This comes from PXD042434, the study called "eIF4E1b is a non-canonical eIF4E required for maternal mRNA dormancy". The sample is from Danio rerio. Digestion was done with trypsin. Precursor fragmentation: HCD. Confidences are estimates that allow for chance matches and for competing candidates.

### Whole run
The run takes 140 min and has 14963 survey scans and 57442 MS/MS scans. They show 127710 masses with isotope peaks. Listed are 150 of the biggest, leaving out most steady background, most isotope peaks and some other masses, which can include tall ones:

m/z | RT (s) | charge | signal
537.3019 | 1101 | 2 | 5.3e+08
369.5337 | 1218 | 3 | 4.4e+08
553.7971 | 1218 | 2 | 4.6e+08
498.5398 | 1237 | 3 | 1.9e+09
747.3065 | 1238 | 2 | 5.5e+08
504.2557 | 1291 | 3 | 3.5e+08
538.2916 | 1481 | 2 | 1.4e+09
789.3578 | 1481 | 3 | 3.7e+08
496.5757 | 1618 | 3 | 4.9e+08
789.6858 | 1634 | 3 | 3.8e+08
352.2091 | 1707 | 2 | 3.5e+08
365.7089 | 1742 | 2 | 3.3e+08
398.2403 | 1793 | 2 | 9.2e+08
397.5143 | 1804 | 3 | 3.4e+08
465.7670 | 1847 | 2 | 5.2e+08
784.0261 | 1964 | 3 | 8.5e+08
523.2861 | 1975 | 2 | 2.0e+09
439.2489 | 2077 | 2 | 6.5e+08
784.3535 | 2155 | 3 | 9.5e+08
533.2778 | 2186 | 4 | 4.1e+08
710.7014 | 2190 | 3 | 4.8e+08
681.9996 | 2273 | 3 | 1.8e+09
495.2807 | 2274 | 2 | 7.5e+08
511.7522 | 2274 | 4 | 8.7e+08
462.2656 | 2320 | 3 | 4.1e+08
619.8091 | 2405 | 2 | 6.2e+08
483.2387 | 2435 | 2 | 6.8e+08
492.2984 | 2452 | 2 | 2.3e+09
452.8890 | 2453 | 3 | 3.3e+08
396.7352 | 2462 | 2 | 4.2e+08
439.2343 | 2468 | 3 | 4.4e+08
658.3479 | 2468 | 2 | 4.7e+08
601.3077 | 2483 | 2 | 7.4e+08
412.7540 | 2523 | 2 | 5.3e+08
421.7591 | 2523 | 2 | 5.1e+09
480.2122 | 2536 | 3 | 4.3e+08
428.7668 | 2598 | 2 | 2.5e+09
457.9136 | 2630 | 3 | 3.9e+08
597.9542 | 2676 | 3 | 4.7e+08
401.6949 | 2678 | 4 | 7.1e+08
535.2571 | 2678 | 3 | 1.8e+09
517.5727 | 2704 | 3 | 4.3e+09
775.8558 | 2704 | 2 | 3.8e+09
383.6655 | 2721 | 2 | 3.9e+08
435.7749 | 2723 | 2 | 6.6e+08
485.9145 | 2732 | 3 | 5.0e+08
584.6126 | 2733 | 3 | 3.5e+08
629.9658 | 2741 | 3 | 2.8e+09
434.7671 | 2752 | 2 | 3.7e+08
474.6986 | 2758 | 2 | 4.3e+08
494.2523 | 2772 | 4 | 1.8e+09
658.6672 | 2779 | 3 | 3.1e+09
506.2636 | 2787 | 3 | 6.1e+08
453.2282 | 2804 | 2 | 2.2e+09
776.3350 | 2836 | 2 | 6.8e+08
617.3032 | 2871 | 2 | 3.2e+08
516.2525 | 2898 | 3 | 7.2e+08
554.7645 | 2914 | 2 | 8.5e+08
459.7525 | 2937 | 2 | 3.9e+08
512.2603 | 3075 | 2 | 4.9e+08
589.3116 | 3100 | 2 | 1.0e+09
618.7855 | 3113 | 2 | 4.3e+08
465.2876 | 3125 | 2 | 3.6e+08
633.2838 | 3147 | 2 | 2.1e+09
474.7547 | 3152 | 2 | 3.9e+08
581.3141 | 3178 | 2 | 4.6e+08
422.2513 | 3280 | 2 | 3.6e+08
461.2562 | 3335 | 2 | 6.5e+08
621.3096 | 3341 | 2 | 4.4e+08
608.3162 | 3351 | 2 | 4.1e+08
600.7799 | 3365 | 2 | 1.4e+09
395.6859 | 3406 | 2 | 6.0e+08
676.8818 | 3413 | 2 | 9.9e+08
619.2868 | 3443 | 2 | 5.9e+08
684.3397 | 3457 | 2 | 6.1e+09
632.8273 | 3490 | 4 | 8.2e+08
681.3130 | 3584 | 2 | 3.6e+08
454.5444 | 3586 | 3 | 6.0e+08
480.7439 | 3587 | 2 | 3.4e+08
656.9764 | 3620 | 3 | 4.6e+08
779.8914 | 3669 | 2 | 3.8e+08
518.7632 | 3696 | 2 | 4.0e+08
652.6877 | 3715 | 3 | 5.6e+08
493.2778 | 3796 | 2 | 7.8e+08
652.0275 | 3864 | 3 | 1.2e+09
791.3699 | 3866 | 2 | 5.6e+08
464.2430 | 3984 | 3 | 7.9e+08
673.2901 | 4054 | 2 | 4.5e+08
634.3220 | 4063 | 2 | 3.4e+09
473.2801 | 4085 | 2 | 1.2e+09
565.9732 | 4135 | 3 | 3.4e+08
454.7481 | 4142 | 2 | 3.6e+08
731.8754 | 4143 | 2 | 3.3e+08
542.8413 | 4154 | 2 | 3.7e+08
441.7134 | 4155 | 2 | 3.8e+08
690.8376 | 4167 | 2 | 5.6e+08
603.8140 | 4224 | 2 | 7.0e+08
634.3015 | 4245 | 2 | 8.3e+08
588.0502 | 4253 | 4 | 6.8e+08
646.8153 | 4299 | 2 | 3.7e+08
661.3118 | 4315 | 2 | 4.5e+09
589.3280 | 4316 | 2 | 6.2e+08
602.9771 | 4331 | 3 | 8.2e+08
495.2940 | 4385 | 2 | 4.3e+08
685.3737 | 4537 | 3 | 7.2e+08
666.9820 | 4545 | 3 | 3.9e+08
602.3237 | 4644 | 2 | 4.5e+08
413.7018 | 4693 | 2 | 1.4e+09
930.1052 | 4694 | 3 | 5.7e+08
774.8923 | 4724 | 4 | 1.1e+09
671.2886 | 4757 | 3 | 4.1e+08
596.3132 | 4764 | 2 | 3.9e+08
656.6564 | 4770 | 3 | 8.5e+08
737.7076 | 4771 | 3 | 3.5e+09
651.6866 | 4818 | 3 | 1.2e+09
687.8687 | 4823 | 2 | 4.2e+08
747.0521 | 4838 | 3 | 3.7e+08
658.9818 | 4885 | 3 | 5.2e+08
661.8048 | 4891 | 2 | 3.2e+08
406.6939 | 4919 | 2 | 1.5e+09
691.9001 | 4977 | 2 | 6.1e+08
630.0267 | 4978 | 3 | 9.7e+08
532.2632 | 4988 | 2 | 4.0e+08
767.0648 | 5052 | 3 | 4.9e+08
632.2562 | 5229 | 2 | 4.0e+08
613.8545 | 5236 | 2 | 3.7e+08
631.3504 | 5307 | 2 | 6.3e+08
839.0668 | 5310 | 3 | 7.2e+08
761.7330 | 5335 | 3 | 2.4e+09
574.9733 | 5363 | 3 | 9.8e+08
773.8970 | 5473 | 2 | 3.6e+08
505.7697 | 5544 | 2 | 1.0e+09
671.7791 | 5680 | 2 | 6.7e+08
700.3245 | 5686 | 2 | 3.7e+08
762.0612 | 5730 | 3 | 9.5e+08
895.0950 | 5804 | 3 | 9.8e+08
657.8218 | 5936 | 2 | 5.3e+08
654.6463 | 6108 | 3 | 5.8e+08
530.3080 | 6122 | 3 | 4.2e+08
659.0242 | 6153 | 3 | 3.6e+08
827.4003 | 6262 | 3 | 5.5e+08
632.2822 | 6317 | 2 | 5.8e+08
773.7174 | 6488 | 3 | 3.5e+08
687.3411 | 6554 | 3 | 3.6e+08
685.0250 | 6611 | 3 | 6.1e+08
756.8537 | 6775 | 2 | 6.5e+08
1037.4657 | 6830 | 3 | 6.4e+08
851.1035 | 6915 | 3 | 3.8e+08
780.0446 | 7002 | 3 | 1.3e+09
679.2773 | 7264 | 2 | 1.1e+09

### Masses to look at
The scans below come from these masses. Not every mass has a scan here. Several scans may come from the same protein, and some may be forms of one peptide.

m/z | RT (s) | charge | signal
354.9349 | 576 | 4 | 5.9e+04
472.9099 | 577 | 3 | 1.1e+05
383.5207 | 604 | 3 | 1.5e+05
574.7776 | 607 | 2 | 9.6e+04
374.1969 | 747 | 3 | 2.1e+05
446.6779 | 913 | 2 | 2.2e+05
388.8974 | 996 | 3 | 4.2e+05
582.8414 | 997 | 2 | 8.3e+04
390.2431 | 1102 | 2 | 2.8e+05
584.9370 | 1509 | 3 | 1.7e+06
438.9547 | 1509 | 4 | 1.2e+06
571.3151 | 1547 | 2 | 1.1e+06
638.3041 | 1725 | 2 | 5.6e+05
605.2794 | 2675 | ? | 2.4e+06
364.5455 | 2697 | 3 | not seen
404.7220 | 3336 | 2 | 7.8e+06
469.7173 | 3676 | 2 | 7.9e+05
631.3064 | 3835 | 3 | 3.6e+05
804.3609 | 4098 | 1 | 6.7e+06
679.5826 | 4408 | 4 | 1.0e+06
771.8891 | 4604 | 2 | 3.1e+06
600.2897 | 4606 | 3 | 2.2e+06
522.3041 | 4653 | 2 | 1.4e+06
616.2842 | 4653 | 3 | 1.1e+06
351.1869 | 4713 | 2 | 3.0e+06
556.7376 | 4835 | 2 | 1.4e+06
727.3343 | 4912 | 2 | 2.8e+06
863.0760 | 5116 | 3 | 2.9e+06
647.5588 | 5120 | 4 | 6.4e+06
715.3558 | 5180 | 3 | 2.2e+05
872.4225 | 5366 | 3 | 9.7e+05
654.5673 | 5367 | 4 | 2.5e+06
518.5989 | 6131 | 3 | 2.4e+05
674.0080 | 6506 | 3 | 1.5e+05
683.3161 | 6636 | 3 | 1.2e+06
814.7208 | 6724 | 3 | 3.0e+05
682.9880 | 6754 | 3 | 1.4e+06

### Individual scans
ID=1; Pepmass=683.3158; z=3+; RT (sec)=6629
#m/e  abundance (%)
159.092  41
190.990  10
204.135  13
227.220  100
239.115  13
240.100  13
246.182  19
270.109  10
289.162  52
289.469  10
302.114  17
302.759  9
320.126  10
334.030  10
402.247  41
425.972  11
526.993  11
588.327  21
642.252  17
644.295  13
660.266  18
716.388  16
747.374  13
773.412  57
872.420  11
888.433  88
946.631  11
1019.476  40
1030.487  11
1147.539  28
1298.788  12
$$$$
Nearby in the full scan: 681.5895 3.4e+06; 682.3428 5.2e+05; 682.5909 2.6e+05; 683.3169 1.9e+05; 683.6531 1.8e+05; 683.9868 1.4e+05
First choice: WDAESAIQQMN(+0.98)GQWLGGR, confident
Protein: Cytotoxic granule-associated RNA-binding protein 1,-like (tia1l, Q7ZVM6)
Interpreted peaks:
- immonium W, 159.092
- y3, 289.162
- b2, 302.114
- y4, 402.247
- y5, 588.327
- b6-H2O, 642.252
- b6, 660.266
- y6, 716.388
- y7, 773.412
- y8, 888.433
- y9, 1019.476
- y10, 1147.539

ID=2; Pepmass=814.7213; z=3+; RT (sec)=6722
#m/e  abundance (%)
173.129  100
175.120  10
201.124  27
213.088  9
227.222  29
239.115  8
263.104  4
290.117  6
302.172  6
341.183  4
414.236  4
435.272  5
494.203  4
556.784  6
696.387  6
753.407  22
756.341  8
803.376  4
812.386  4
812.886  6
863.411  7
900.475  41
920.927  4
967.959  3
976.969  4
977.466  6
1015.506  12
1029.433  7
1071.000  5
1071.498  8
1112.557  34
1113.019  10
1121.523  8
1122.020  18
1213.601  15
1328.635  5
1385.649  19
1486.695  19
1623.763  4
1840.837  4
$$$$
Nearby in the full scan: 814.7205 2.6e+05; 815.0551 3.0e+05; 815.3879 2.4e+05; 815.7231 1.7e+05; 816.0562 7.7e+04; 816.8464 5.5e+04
First choice: SLTGMLDTHTGDTPDFGNFFLR, confident
Protein: Leucine-rich PPR motif-containing protein, mitochondrial (lrpprc, A0A8N1TT16)
Interpreted peaks:
- a2, 173.129
- y1, 175.120
- b2, 201.124
- internal PD, 213.088
- internal TH, 239.115
- internal DF, 263.104
- internal TGM, 290.117
- b3, 302.172
- b4-H2O, 341.183
- y3, 435.272
- y9^2, 556.784
- y5, 696.387
- y6, 753.407
- y14-H2O^2, 803.376
- y14^2, 812.386
- y14^2 iso1, 812.886
- y7, 900.475
- y17-H2O^2, 967.959
- y17^2, 976.969
- y17^2 iso1, 977.466
- y8, 1015.506
- y19^2, 1071.000
- y19^2 iso1, 1071.498
- y9, 1112.557
- y20-NH3^2, 1113.019
- y20^2, 1121.523
- y20^2 iso1, 1122.020
- y10, 1213.601
- y11, 1328.635
- y12, 1385.649
- y13, 1486.695
- y14, 1623.763

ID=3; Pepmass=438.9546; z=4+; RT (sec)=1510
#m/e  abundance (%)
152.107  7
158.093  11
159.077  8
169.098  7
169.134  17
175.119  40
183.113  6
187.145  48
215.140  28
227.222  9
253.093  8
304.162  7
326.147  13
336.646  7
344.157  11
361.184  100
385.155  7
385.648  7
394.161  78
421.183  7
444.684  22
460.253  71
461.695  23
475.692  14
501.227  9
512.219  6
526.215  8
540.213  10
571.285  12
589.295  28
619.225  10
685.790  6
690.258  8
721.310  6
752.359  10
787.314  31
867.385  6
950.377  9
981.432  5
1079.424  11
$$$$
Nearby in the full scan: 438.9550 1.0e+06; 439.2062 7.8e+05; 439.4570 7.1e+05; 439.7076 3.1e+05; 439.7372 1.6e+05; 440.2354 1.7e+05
First choice: ITPAHDHNDYEVGER, confident
Protein: Valine--tRNA ligase (vars1, F1Q740)
Interpreted peaks:
- y1-NH3, 158.093
- internal PA, 169.098
- y1, 175.119
- a2, 187.145
- b2, 215.140
- internal HD, 253.093
- y2, 304.162
- y3-NH3, 344.157
- y3, 361.184
- internal PAHD, 421.183
- y4, 460.253
- b9^2, 501.227
- y5-H2O, 571.285
- y5, 589.295
- y11^2, 685.790
- y12^2, 721.310
- y6, 752.359
- y7, 867.385
- y8, 981.432

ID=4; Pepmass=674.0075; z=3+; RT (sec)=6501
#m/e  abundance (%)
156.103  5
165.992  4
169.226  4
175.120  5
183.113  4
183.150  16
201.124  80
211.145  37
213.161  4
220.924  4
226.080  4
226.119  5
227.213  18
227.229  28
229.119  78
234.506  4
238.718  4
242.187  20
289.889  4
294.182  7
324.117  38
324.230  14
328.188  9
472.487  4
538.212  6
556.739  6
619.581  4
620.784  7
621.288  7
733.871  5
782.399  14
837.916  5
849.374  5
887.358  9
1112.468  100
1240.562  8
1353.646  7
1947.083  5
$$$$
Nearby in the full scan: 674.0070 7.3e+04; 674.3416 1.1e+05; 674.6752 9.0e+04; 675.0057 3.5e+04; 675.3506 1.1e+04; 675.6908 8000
First choice: DIVEPLLKPQWYVDC[+45.9877]R, probable
Protein: Valine--tRNA ligase (vars1, F1Q740)
Interpreted peaks:
- y1, 175.120
- internal PL-CO, 183.150
- a2, 201.124
- internal PL, 211.145
- internal IV, 213.161
- internal PQ, 226.119
- b2, 229.119
- internal LK, 242.187
- y2, 324.117
- internal PLL, 324.230
- b3, 328.188
- y4, 538.212
- y8^2, 556.739
- y9^2, 620.784
- y9^2 iso1, 621.288
- y11^2, 733.871
- y12^2, 782.399
- y13-H2O^2, 837.916
- y6, 887.358
- y8, 1112.468
- y9, 1240.562
- y10, 1353.646

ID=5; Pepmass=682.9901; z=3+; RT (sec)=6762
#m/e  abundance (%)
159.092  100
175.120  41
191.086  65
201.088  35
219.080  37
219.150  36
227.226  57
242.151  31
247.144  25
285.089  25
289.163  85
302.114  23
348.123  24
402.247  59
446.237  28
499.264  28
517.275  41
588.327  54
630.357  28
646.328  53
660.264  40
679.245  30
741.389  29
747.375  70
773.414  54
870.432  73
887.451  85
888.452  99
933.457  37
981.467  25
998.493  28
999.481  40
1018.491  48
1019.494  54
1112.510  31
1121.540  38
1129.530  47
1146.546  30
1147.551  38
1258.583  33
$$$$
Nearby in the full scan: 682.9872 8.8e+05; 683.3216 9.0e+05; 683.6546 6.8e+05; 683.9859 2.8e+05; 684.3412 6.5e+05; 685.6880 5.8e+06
Relative to scan 1, the neutral mass is about 0.98 Da lighter. The peaks in common include that scan's b2, b6, y3, y4, y5 and y7. Moved by the same mass: that scan's y8 to 887.451, y9 to 1018.491, y10 to 1146.546.
First choice: WDAESAIQQMNGQWLGGR, confident
Protein: Cytotoxic granule-associated RNA-binding protein 1,-like (tia1l, Q7ZVM6)
Interpreted peaks:
- immonium W, 159.092
- y1, 175.120
- internal AE, 201.088
- internal IQ, 242.151
- y3, 289.163
- b2, 302.114
- y4, 402.247
- y5, 588.327
- b6, 660.264
- y7, 773.414
- y8-NH3, 870.432
- y8, 887.451
- y9, 1018.491
- y9 iso1, 1019.494
- y10-NH3, 1129.530
- y10, 1146.546
- y10 iso1, 1147.551

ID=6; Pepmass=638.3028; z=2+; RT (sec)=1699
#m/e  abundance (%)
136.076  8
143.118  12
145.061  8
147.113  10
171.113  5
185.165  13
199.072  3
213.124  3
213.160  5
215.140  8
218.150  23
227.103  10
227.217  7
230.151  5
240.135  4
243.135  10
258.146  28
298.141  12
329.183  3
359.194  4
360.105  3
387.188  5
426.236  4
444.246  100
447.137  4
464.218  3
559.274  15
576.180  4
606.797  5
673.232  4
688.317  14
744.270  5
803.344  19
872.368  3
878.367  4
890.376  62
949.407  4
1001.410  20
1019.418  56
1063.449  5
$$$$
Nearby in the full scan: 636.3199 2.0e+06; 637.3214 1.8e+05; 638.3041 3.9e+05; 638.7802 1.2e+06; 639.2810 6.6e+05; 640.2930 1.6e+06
First choice: VLNANNDAAMDK, probable
Protein: Leucine-rich PPR motif-containing protein, mitochondrial (lrpprc, A0A8N1TT16)
Interpreted peaks:
- y1, 147.113
- a2, 185.165
- b2, 213.160
- y4, 464.218
- y8, 878.367
- y9, 949.407
- y10, 1063.449

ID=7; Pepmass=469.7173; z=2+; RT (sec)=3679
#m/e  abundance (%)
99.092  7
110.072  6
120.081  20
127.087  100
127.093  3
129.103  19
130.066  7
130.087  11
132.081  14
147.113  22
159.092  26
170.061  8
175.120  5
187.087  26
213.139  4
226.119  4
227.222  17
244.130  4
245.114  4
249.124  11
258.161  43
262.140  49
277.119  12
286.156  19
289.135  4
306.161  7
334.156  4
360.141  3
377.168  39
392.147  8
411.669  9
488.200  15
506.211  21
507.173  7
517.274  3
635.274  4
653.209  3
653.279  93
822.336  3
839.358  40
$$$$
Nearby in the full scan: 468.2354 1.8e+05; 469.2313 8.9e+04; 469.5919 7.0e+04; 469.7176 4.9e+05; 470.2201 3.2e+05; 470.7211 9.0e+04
First choice: VWFEDDK, confident
Protein: Leucine-rich PPR motif-containing protein, mitochondrial (lrpprc, A0A8N1TT16)
Interpreted peaks:
- immonium F, 120.081
- y1-H2O, 129.103
- y1-NH3, 130.087
- y1, 147.113
- immonium W, 159.092
- y2-H2O, 244.130
- y2-NH3, 245.114
- internal FE-CO, 249.124
- a2, 258.161
- y2, 262.140
- internal FE, 277.119
- b2, 286.156
- internal WF-CO, 306.161
- internal WF, 334.156
- y3-NH3, 360.141
- y3, 377.168
- internal FED, 392.147
- y6-NH3^2, 411.669
- y4-H2O, 488.200
- y4, 506.211
- internal FEDD, 507.173
- y5-H2O, 635.274
- y5, 653.279
- y6-NH3, 822.336
- y6, 839.358

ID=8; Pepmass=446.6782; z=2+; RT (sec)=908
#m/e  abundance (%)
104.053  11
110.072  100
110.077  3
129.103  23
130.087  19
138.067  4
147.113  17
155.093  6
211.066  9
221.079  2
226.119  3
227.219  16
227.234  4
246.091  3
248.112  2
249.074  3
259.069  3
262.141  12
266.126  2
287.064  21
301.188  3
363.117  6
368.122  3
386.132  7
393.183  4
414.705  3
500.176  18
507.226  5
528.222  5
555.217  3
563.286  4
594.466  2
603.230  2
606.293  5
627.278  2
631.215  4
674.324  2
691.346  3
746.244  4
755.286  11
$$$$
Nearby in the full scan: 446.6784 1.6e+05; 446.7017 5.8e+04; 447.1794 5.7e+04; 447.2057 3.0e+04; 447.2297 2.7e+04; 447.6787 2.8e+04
First choice: HC[+45.9877]VNMDK, probable
Protein: Leucine-rich PPR motif-containing protein, mitochondrial (lrpprc, A0A8N1TT16)
Interpreted peaks:
- immonium M, 104.053
- immonium H, 110.072
- y1-H2O, 129.103
- y1-NH3, 130.087
- y1, 147.113
- internal C[+45.9877]V-CO, 221.079
- internal NM, 246.091
- internal C[+45.9877]V, 249.074
- a2, 259.069
- y2, 262.141
- b2, 287.064
- internal C[+45.9877]VN, 363.117
- b3-H2O, 368.122
- b3, 386.132
- y3, 393.183
- b4, 500.176
- y4, 507.226
- y5, 606.293
- b5, 631.215
- b6, 746.244
- y6, 755.286

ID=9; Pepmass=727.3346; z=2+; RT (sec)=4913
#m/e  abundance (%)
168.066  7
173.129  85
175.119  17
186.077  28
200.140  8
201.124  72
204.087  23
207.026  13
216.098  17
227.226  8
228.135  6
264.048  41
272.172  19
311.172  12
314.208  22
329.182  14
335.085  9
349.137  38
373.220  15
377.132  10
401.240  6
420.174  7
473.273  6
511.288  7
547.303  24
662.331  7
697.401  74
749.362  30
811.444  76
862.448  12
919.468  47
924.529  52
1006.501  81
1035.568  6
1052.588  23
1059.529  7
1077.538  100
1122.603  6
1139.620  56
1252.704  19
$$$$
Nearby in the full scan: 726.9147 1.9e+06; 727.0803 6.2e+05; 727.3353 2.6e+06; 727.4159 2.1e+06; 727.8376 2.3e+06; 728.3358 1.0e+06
First choice: C[+45.9877]GGIASGLSDQLMR, probable
Protein: Cytotoxic granule-associated RNA-binding protein 1,-like (tia1l, Q7ZVM6)
Interpreted peaks:
- y1, 175.119
- b2, 207.026
- internal ASG, 216.098
- internal GGI, 228.135
- b3, 264.048
- internal GIAS, 329.182
- a4, 349.137
- b4, 377.132
- y4, 547.303
- y5, 662.331
- y6, 749.362
- y7, 862.448
- y8, 919.468
- y9, 1006.501
- y10-H2O, 1059.529
- y10, 1077.538

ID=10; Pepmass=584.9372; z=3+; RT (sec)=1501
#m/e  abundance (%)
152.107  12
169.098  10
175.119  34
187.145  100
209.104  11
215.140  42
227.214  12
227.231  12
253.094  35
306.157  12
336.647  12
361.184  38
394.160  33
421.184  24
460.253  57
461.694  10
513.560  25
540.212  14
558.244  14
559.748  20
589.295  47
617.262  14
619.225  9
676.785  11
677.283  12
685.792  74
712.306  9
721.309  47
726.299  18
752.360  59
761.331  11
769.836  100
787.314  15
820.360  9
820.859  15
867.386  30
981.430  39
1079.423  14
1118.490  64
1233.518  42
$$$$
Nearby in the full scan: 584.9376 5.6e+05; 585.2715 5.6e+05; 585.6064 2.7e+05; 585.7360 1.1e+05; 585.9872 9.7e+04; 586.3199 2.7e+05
Same neutral mass as scan 3, at another charge and at about the same time. The peaks in common include that scan's y3, y4, y5, y6, y7, y8, y11^2 and y12^2.
First choice: ITPAHDHNDYEVGER, confident
Protein: Valine--tRNA ligase (vars1, F1Q740)
Interpreted peaks:
- internal PA, 169.098
- y1, 175.119
- a2, 187.145
- internal AH, 209.104
- b2, 215.140
- internal HD, 253.094
- internal PAH, 306.157
- y3, 361.184
- internal PAHD, 421.184
- y4, 460.253
- y13^3, 513.560
- internal PAHDH, 558.244
- y9^2, 559.748
- y5, 589.295
- y10^2, 617.262
- y11-H2O^2, 676.785
- y11-NH3^2, 677.283
- y11^2, 685.792
- y12-H2O^2, 712.306
- y12^2, 721.309
- y6, 752.360
- y13^2, 769.836
- y14^2, 820.360
- y14^2 iso1, 820.859
- y7, 867.386
- y8, 981.430
- y9, 1118.490
- y10, 1233.518

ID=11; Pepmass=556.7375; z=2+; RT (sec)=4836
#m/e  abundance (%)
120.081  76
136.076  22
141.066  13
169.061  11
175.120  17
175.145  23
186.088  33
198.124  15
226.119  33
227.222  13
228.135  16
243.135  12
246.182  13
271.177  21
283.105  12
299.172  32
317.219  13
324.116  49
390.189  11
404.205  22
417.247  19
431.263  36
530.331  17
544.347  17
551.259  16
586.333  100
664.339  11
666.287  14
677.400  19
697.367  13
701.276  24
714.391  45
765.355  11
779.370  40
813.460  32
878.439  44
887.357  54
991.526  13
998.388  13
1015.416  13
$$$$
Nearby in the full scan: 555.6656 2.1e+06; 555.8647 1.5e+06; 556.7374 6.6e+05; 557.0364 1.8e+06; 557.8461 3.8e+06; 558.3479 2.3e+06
Against scan 4, the neutral mass is about 907.54 Da lighter. Recurring here: scan 4's y1, y2 and y6.
First choice: PQWYVDC[+45.9877]R, probable
Protein: Valine--tRNA ligase (vars1, F1Q740)
Interpreted peaks:
- immonium Y, 136.076
- y1, 175.120
- a2, 198.124
- b2, 226.119
- y2, 324.116
- y5, 701.276
- y6, 887.357
- y7-NH3, 998.388
- y7, 1015.416

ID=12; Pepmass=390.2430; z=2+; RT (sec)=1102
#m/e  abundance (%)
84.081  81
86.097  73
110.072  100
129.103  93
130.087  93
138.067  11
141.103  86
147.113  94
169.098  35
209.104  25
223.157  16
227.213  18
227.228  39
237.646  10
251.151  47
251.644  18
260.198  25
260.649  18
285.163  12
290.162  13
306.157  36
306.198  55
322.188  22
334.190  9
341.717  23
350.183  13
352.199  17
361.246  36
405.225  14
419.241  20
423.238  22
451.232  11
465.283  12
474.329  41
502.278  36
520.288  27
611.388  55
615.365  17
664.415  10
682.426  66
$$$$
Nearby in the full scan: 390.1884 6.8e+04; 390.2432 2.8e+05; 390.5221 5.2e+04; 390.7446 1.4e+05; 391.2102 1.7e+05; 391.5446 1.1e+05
First choice: PAHLTLK, confident
Protein: Leucine-rich PPR motif-containing protein, mitochondrial (lrpprc, A0A8N1TT16)
Interpreted peaks:
- immonium K-NH3, 84.081
- immonium L/I, 86.097
- immonium H, 110.072
- y1-H2O, 129.103
- y1-NH3, 130.087
- a2, 141.103
- y1, 147.113
- b2, 169.098
- internal AH, 209.104
- internal HL-CO, 223.157
- internal HL, 251.151
- b5-H2O^2, 251.644
- y2, 260.198
- b5^2, 260.649
- b3, 306.157
- y5^2, 306.198
- internal AHL, 322.188
- internal HLT-H2O, 334.190
- y6^2, 341.717
- internal HLT, 352.199
- y3, 361.246
- b4, 419.241
- internal AHLT, 423.238
- internal HLTL, 465.283
- y4, 474.329
- b5-H2O, 502.278
- b5, 520.288
- y5, 611.388
- b6-H2O, 615.365
- y6-H2O, 664.415
- y6, 682.426

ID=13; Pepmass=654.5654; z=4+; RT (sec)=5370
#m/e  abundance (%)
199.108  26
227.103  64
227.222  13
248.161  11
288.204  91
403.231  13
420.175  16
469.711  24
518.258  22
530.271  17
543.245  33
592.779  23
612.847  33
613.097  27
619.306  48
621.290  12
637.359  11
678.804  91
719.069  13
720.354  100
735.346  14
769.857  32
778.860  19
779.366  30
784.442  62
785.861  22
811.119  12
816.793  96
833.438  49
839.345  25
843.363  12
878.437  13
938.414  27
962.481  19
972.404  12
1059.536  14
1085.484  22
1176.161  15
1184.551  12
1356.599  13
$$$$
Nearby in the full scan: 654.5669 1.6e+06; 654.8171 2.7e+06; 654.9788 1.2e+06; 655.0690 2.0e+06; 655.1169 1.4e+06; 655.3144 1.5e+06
First choice: DTSNHFHVFVGDLSPEITTDDIR, confident
Protein: a variant or close relative of Cytotoxic granule-associated RNA-binding protein 1,-like (tia1l, Q7ZVM6)
Interpreted peaks:
- internal PE-CO, 199.108
- internal PE, 227.103
- y2, 288.204
- y3, 403.231
- b7^2, 420.175
- b8^2, 469.711
- y4, 518.258
- y9^2, 530.271
- b9^2, 543.245
- b10^2, 592.779
- y5, 619.306
- b11^2, 621.290
- b12^2, 678.804
- y6, 720.354
- b13^2, 735.346
- b14-H2O^2, 769.857
- b14^2, 778.860
- b14^2 iso1, 779.366
- y7, 833.438
- b7, 839.345
- b8, 938.414
- y8, 962.481
- y9, 1059.536
- b9, 1085.484
- b10, 1184.551
- b12, 1356.599

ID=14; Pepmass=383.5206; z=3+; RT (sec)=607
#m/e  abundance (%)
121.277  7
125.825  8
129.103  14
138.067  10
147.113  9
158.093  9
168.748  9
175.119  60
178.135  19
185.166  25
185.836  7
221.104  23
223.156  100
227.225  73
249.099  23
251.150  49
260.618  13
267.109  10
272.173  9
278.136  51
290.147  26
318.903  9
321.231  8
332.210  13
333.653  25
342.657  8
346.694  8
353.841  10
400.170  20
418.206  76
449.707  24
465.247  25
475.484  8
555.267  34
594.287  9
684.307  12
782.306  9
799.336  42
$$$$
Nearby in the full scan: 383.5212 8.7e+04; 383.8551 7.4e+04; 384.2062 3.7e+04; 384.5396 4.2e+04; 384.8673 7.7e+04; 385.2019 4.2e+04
First choice: HIVDEHQDR, confident
Protein: Integrin alpha-9 (itga9, F1Q8T4)
Interpreted peaks:
- y1-NH3, 158.093
- y1, 175.119
- a2, 223.156
- internal EH-H2O, 249.099
- b2, 251.150
- internal EH, 267.109
- y4^2, 278.136
- y2, 290.147
- b3-H2O, 332.210
- y5-H2O^2, 333.653
- y5^2, 342.657
- y6^2, 400.170
- y3, 418.206
- y7^2, 449.707
- b4, 465.247
- y4, 555.267
- b5, 594.287
- y5, 684.307
- y6-NH3, 782.306
- y6, 799.336

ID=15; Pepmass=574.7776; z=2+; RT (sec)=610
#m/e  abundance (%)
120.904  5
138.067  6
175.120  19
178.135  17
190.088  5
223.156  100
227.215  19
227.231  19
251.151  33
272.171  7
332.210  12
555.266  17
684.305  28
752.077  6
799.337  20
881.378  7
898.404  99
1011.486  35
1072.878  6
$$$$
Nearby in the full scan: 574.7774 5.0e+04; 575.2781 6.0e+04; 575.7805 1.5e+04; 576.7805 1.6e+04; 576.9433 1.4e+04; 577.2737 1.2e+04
Same neutral mass as scan 14, in a different charge state and at about the same time. The peaks in common include that scan's b2, y1, y4, y5 and y6.
First choice: HIVDEHQDR, confident
Protein: Integrin alpha-9 (itga9, F1Q8T4)
Interpreted peaks:
- y1, 175.120
- a2, 223.156
- b2, 251.151
- b3-H2O, 332.210
- y4, 555.266
- y5, 684.305
- y6, 799.337
- y7-NH3, 881.378
- y7, 898.404
- y8, 1011.486

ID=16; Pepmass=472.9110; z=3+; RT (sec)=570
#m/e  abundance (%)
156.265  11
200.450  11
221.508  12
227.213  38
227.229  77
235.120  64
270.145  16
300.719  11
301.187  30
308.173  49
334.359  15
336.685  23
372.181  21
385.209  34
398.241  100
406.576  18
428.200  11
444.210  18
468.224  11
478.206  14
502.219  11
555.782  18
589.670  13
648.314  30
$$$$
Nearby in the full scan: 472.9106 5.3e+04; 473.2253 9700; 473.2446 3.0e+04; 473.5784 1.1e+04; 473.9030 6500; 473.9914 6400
First choice: VAHPQDPHHPPGK, probable
Protein: Actin-binding LIM protein 1 isoform X1 (ablim1b, A0AC58GVF0)
Interpreted peaks:
- internal HP, 235.120
- y3, 301.187
- b3, 308.173
- y6^2, 336.685
- internal PHH, 372.181
- y7^2, 385.209
- y4, 398.241
- internal HPQD, 478.206
- b6, 648.314

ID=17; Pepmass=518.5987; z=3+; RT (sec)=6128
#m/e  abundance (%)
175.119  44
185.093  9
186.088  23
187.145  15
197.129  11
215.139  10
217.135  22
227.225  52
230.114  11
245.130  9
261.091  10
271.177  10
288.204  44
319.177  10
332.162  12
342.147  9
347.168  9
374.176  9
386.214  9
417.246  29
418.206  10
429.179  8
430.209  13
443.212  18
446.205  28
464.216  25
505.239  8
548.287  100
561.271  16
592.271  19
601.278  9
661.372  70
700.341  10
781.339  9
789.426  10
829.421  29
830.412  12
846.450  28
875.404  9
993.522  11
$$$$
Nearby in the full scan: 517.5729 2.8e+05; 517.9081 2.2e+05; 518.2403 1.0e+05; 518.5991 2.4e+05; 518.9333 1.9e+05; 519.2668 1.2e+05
First choice: QTFSPFGQIMEIR, confident
Protein: Cytotoxic granule-associated RNA-binding protein 1,-like (tia1l, Q7ZVM6)
Interpreted peaks:
- y1, 175.119
- internal SP, 185.093
- internal GQ, 186.088
- internal PF-CO, 217.135
- b2, 230.114
- internal PF, 245.130
- internal ME, 261.091
- y2-NH3, 271.177
- y2, 288.204
- internal FSP, 332.162
- internal IME, 374.176
- y6-H2O^2, 386.214
- y3, 417.246
- internal PFGQ, 430.209
- b4-H2O, 446.205
- b4, 464.216
- y4, 548.287
- b5, 561.271
- y5, 661.372
- y6, 789.426
- y7-NH3, 829.421
- y7, 846.450
- b8-H2O, 875.404
- y8, 993.522

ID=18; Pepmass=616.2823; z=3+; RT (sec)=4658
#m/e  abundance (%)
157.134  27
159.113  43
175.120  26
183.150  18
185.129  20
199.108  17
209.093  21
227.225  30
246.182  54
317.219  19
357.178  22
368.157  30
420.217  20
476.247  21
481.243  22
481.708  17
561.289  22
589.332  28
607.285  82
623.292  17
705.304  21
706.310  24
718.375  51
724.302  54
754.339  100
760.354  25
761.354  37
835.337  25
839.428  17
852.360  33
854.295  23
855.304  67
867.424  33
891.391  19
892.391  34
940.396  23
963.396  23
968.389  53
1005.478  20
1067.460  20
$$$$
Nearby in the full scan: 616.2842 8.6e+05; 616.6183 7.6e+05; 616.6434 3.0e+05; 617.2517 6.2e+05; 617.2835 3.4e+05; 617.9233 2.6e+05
First choice: TEHLTDGLQQC[+45.9877]EEAVK, probable
Protein: Band 4.1-like protein 3b (epb41l3b, Q6NSM6)
Interpreted peaks:
- y3^2, 159.113
- y2, 246.182
- y3, 317.219
- b3, 368.157
- b4, 481.243
- y8-H2O^2, 481.708
- y6, 724.302
- b7, 754.339
- y7-NH3, 835.337
- a8, 839.428
- y7, 852.360
- b8, 867.424
- y8-NH3, 963.396

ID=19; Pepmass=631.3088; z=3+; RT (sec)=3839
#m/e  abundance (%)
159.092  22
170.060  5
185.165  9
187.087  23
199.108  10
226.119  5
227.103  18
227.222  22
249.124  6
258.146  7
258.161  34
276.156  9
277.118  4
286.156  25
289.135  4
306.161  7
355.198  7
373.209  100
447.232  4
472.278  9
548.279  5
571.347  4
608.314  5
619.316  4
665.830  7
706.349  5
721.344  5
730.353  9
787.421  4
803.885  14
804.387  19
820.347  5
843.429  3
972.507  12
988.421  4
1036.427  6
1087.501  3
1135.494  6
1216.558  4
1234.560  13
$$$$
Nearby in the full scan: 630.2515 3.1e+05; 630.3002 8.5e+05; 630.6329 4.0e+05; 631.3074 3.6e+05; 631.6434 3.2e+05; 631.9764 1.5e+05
First choice: VWFEDDKGQSEVVPEK, confident
Protein: Leucine-rich PPR motif-containing protein, mitochondrial (lrpprc, A0A8N1TT16)
Interpreted peaks:
- immonium W, 159.092
- internal PE-CO, 199.108
- internal PE, 227.103
- internal FE-CO, 249.124
- y2-H2O, 258.146
- a2, 258.161
- y2, 276.156
- internal FE, 277.118
- b2, 286.156
- y3-H2O, 355.198
- y3, 373.209
- y4, 472.278
- y5, 571.347
- y11^2, 608.314
- y12^2, 665.830
- y13-H2O^2, 721.344
- y13^2, 730.353
- y7, 787.421
- y14^2, 803.885
- y14^2 iso1, 804.387
- y9, 972.507

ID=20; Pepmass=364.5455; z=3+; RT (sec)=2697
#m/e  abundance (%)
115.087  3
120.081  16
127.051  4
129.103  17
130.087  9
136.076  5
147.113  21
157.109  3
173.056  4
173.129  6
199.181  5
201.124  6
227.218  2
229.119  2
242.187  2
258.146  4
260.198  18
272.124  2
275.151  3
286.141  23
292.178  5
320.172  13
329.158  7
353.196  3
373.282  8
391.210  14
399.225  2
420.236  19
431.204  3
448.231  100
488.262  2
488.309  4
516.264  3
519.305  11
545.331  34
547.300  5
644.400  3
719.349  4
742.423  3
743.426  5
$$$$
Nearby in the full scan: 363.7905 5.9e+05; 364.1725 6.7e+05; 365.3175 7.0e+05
First choice: none found

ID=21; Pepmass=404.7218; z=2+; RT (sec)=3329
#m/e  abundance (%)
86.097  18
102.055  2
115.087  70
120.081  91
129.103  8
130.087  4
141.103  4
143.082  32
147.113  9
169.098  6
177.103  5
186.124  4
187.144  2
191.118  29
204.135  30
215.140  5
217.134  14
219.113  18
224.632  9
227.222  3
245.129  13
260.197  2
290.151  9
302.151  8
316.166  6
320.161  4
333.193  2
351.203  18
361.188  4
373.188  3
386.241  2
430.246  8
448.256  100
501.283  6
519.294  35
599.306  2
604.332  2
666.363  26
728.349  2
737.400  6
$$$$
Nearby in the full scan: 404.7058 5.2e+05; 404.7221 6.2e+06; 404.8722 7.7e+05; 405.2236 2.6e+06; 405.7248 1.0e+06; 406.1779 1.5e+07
First choice: AAFAPFGK, confident
Protein: Cytotoxic granule-associated RNA-binding protein 1,-like (tia1l, Q7ZVM6)
Interpreted peaks:
- a2, 115.087
- immonium F, 120.081
- y1-H2O, 129.103
- y1-NH3, 130.087
- internal AP-CO, 141.103
- b2, 143.082
- y1, 147.113
- internal AP, 169.098
- y2-H2O, 186.124
- internal AF-CO, 191.118
- y2, 204.135
- internal PF-CO, 217.134
- internal AF, 219.113
- y4^2, 224.632
- internal PF, 245.129
- b3, 290.151
- internal PFG, 302.151
- internal FAP, 316.166
- y3-H2O, 333.193
- y3, 351.203
- b4, 361.188
- internal APFG, 373.188
- y4-H2O, 430.246
- y4, 448.256
- y5, 519.294
- y6, 666.363
- y7, 737.400

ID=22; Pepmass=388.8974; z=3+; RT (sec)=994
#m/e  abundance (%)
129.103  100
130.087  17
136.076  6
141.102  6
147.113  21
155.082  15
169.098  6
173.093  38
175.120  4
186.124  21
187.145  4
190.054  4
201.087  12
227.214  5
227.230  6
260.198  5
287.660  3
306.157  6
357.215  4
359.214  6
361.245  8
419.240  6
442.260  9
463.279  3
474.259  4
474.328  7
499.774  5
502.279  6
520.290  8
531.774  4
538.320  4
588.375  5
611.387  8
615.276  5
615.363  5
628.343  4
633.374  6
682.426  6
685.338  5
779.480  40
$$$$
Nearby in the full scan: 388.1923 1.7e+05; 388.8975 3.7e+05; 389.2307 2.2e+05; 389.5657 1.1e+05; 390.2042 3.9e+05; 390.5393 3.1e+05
Against scan 12, this peptide measures about 385.20 Da heavier. The peaks in common include scan 12's y1, y2, y3, y4, y5 and y6.
First choice: AEGKPAHLTLK, confident
Protein: Leucine-rich PPR motif-containing protein, mitochondrial (lrpprc, A0A8N1TT16)
Interpreted peaks:
- y1-H2O, 129.103
- y1-NH3, 130.087
- y1, 147.113
- a2, 173.093
- b2, 201.087
- y2, 260.198
- internal PAH, 306.157
- y3, 361.245
- internal PAHL, 419.240
- y4, 474.328
- internal PAHLT, 520.290
- y10-H2O^2, 538.320
- y5, 611.387
- internal PAHLTL, 633.374
- y6, 682.426
- y7, 779.480

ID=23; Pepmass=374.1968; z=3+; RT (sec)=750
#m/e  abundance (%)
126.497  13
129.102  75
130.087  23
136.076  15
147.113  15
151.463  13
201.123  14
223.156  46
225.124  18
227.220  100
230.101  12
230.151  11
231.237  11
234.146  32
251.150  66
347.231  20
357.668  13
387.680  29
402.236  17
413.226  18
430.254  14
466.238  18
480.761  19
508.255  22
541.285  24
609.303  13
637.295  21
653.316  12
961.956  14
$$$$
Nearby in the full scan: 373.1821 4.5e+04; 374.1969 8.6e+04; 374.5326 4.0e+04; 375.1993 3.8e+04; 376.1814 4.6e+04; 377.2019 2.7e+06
First choice: HLQEEHLSK, probable
Protein: Actin-binding LIM protein 1 isoform X1 (ablim1b, A0AC58GVF0)
Interpreted peaks:
- y1-H2O, 129.102
- y1-NH3, 130.087
- y1, 147.113
- a2, 223.156
- y2, 234.146
- b2, 251.150
- y3, 347.231
- b6^2, 387.680
- b4, 508.255
- a5, 609.303
- b5, 637.295

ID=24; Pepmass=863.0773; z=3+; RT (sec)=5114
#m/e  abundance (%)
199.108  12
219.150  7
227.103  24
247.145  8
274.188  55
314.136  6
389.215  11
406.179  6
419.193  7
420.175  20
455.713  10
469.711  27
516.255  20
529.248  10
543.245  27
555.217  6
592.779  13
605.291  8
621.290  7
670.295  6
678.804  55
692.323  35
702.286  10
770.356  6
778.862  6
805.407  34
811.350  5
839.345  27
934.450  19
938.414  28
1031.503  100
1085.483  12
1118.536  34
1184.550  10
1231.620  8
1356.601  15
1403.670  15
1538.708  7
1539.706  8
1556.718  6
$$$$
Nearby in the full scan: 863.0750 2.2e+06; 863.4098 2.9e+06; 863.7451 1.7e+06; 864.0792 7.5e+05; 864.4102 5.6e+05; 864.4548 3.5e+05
First choice: DTSNHFHVFVGDLSPEISTDDVR, confident
Protein: Cytotoxic granule-associated RNA-binding protein 1,-like (tia1l, Q7ZVM6)
Interpreted peaks:
- internal PE-CO, 199.108
- internal VF-CO, 219.150
- internal PE, 227.103
- internal VF, 247.145
- y2, 274.188
- internal SPE, 314.136
- y3, 389.215
- internal FVGD, 419.193
- b7^2, 420.175
- b8^2, 469.711
- y9^2, 516.255
- b9^2, 543.245
- b5, 555.217
- b10^2, 592.779
- y5, 605.291
- b11^2, 621.290
- b12-NH3^2, 670.295
- b12^2, 678.804
- y6, 692.323
- b6, 702.286
- b14-NH3^2, 770.356
- b14^2, 778.862
- y7, 805.407
- a7, 811.350
- b7, 839.345
- y8, 934.450
- b8, 938.414
- y9, 1031.503
- b9, 1085.483
- y10, 1118.536
- b10, 1184.550
- y11, 1231.620
- b12, 1356.601
- y13, 1403.670
- b14-H2O, 1538.708
- b14-H2O iso1, 1539.706
- b14, 1556.718

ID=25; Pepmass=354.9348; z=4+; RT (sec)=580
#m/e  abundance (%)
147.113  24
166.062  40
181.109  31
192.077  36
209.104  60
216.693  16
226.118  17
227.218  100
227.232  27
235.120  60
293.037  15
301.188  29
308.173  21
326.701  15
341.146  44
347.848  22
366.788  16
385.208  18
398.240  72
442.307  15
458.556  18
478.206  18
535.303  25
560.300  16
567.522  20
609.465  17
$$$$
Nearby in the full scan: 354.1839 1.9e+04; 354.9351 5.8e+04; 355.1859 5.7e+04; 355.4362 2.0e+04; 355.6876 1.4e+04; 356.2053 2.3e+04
Same neutral mass as scan 16, in a different charge state and at about the same time. The peaks in common include scan 16's b3, y3, y4 and y7^2.
First choice: VAHPQDPHHPPGK, probable
Protein: Actin-binding LIM protein 1 isoform X1 (ablim1b, A0AC58GVF0)
Interpreted peaks:
- y1, 147.113
- y3, 301.188
- b3, 308.173
- internal PQD, 341.146
- y7^2, 385.208
- y4, 398.240
- internal HPQD, 478.206
- y5, 535.303

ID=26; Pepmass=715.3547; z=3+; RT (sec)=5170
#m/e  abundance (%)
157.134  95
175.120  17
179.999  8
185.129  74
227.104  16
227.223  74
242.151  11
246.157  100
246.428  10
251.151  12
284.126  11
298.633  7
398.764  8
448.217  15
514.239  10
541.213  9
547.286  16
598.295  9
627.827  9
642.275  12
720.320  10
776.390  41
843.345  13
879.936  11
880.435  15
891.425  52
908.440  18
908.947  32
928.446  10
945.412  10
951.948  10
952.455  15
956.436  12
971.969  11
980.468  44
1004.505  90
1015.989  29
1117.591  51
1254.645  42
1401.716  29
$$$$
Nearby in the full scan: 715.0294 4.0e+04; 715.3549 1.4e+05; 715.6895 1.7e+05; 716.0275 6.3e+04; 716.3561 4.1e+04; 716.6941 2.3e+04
First choice: LAGSGPEMFHIIDTQVSDAR, confident
Protein: Integrin alpha-9 (itga9, F1Q8T4)
Interpreted peaks:
- a2, 157.134
- y1, 175.120
- b2, 185.129
- internal PE, 227.104
- b3, 242.151
- y2, 246.157
- internal HI, 251.151
- internal GPE, 284.126
- y4, 448.217
- b10^2, 514.239
- y5, 547.286
- y11^2, 627.827
- internal PEMFH, 642.275
- y7, 776.390
- y15^2, 879.936
- y15^2 iso1, 880.435
- y8, 891.425
- y16^2, 908.440
- y16^2 iso1, 908.947
- y18^2, 980.468
- y9, 1004.505
- y19^2, 1015.989
- y10, 1117.591
- y11, 1254.645
- y12, 1401.716

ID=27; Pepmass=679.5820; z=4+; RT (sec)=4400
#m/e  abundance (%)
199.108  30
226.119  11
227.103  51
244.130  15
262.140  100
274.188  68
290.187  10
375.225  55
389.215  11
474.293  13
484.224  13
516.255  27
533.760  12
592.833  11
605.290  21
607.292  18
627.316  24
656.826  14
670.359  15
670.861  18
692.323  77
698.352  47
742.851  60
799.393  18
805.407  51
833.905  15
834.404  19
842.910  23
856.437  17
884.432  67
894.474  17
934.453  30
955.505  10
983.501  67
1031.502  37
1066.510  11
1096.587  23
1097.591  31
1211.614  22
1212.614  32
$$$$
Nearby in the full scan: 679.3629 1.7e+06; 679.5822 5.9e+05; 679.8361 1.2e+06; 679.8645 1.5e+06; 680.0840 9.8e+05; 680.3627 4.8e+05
Against scan 24, this peptide measures about 128.09 Da heavier. Shared peaks include scan 24's y2, y3, y5, y6, y7, y8, y9 and y9^2. Moved by the same mass, divided by the ion's charge: that scan's b7^2 to 484.224 (b8^2 here), b8 to 1066.510 (b9 here), b8^2 to 533.760 (b9^2 here), b9^2 to 607.292 (b10^2 here), b10^2 to 656.826 (b11^2 here).
First choice: KDTSNHFHVFVGDLSPEISTDDVR, confident
Protein: Cytotoxic granule-associated RNA-binding protein 1,-like (tia1l, Q7ZVM6)
Interpreted peaks:
- b2-H2O, 226.119
- b2-NH3, 227.103
- b2, 244.130
- y2, 274.188
- y3, 389.215
- b8^2, 484.224
- y9^2, 516.255
- b9^2, 533.760
- y5, 605.290
- b10^2, 607.292
- b11^2, 656.826
- y6, 692.323
- b13^2, 742.851
- b14^2, 799.393
- y7, 805.407
- b15-H2O^2, 833.905
- b15-NH3^2, 834.404
- b15^2, 842.910
- y8, 934.453
- y9, 1031.502
- b9, 1066.510

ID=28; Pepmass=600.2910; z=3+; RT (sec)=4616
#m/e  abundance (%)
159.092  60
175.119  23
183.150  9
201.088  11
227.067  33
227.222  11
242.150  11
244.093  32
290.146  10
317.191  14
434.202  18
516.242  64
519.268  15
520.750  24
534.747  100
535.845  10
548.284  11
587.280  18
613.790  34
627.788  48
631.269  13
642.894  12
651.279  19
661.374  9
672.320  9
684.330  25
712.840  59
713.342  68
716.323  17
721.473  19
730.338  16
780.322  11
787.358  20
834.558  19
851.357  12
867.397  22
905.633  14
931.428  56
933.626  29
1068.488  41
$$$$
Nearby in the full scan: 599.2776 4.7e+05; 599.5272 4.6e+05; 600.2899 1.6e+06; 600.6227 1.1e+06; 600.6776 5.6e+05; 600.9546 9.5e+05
First choice: unknown
Part of the spectrum fits: RPLILQLVHVDPEDR, 3+, precursor 600.68. Ions: y1 175.119, y2 290.146, y4 516.242, y5 631.269, b6 721.473, y6 730.338, b7 834.558, y7 867.397, b8 933.626

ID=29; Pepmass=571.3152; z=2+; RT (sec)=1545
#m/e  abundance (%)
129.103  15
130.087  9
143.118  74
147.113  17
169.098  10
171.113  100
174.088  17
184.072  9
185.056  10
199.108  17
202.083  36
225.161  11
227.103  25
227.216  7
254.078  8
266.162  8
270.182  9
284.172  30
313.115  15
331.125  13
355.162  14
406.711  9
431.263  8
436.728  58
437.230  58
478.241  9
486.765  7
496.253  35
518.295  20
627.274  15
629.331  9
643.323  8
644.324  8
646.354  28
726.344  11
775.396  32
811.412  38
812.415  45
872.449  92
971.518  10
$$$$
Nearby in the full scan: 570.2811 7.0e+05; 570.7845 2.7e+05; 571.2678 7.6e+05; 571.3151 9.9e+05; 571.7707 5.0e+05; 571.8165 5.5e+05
First choice: AVVPEQSGQVK, confident
Protein: Leucine-rich PPR motif-containing protein, mitochondrial (lrpprc, A0A8N1TT16)
Interpreted peaks:
- y1-H2O, 129.103
- y1-NH3, 130.087
- a2, 143.118
- y1, 147.113
- b2, 171.113
- internal PE-CO, 199.108
- internal PE, 227.103
- b3, 270.182
- internal PEQ, 355.162
- y4, 431.263
- y8^2, 436.728
- y8^2 iso1, 437.230
- y5, 518.295
- internal PEQSGQ, 627.274
- y6-NH3, 629.331
- y6, 646.354
- y7, 775.396
- y8, 872.449
- y9, 971.518

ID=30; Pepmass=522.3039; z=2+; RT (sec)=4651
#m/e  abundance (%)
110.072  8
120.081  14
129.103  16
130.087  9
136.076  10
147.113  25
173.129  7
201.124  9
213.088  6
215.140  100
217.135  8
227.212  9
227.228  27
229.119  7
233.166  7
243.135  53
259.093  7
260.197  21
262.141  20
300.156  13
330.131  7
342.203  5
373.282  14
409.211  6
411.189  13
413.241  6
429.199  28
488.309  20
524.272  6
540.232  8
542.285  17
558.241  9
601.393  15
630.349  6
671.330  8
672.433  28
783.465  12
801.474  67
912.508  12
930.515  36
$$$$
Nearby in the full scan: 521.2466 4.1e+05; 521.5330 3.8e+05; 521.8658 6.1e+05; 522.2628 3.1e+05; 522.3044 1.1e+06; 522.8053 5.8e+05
First choice: LEEALDILK, confident
Protein: Leucine-rich PPR motif-containing protein, mitochondrial (lrpprc, A0A8N1TT16)
Interpreted peaks:
- y1-H2O, 129.103
- y1-NH3, 130.087
- y1, 147.113
- internal LD-CO, 201.124
- a2, 215.140
- internal LD, 229.119
- b2, 243.135
- internal EE, 259.093
- y2, 260.197
- internal ALD, 300.156
- internal EEA, 330.131
- internal LDI, 342.203
- y3, 373.282
- internal ALDI, 413.241
- internal EALD, 429.199
- y4, 488.309
- y5, 601.393
- b6, 671.330
- y6, 672.433
- y7-H2O, 783.465
- y7, 801.474
- y8-H2O, 912.508
- y8, 930.515

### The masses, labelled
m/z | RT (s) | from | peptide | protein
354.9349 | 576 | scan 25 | VAHPQDPHHPPGK | ablim1b
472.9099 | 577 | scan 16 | VAHPQDPHHPPGK | ablim1b
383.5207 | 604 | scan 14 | HIVDEHQDR | itga9
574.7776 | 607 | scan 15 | HIVDEHQDR | itga9
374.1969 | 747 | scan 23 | HLQEEHLSK | ablim1b
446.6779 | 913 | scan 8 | HC[+45.9877]VNMDK | lrpprc
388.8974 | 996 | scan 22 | AEGKPAHLTLK | lrpprc
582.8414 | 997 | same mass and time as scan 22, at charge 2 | AEGKPAHLTLK | lrpprc
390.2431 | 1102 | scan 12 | PAHLTLK | lrpprc
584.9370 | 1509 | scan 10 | ITPAHDHNDYEVGER | vars1
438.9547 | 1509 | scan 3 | ITPAHDHNDYEVGER | vars1
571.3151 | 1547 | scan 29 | AVVPEQSGQVK | lrpprc
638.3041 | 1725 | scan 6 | VLNANNDAAMDK | lrpprc
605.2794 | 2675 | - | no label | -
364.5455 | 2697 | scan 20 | no label | -
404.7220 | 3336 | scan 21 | AAFAPFGK | tia1l
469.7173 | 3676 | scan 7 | VWFEDDK | lrpprc
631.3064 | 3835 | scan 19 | VWFEDDKGQSEVVPEK | lrpprc
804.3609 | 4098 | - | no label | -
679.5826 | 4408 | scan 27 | KDTSNHFHVFVGDLSPEISTDDVR | tia1l
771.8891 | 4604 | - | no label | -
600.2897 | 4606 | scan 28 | no label | -
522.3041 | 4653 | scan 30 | LEEALDILK | lrpprc
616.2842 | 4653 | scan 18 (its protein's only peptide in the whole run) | TEHLTDGLQQC[+45.9877]EEAVK | epb41l3b (rests on one peptide)
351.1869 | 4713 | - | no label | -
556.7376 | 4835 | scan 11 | PQWYVDC[+45.9877]R | vars1
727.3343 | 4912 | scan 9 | C[+45.9877]GGIASGLSDQLMR | tia1l
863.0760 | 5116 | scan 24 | DTSNHFHVFVGDLSPEISTDDVR | tia1l
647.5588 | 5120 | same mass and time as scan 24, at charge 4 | DTSNHFHVFVGDLSPEISTDDVR | tia1l
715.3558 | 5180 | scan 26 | LAGSGPEMFHIIDTQVSDAR | itga9
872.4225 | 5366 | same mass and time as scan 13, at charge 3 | DTSNHFHVFVGDLSPEITTDDIR | a variant or close relative of tia1l
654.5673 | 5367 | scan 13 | DTSNHFHVFVGDLSPEITTDDIR | a variant or close relative of tia1l
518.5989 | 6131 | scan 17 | QTFSPFGQIMEIR | tia1l
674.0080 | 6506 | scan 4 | DIVEPLLKPQWYVDC[+45.9877]R | vars1
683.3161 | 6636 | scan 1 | WDAESAIQQMN(+0.98)GQWLGGR | tia1l
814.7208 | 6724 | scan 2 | SLTGMLDTHTGDTPDFGNFFLR | lrpprc
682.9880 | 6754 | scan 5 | WDAESAIQQMNGQWLGGR | tia1l

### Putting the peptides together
- Scans 1, 5, 9, 13, 17, 21, 24 and 27: 7 peptides of Cytotoxic granule-associated RNA-binding protein 1,-like (tia1l, Q7ZVM6) or of its close relatives.
- Scans 2, 6, 7, 8, 12, 19, 22, 29 and 30: 9 peptides of Leucine-rich PPR motif-containing protein, mitochondrial (lrpprc, A0A8N1TT16). These scans cover residues 77-87, 379-407, 700-710, 791-799, 1041-1056 and 1262-1273 of its 1436 residues.
- Scans 3, 4, 10 and 11: 3 peptides of Valine--tRNA ligase (vars1, F1Q740). These scans cover residues 595-609 and 671-686 of its 1271 residues.
- Scans 14, 15 and 26: 2 peptides of Integrin alpha-9 (itga9, F1Q8T4). These scans cover residues 583-591 and 832-851 of its 1032 residues.
- Scans 16, 23 and 25: 2 peptides of Actin-binding LIM protein 1 isoform X1 (ablim1b, A0AC58GVF0). These scans cover residues 83-95 and 719-727 of its 900 residues.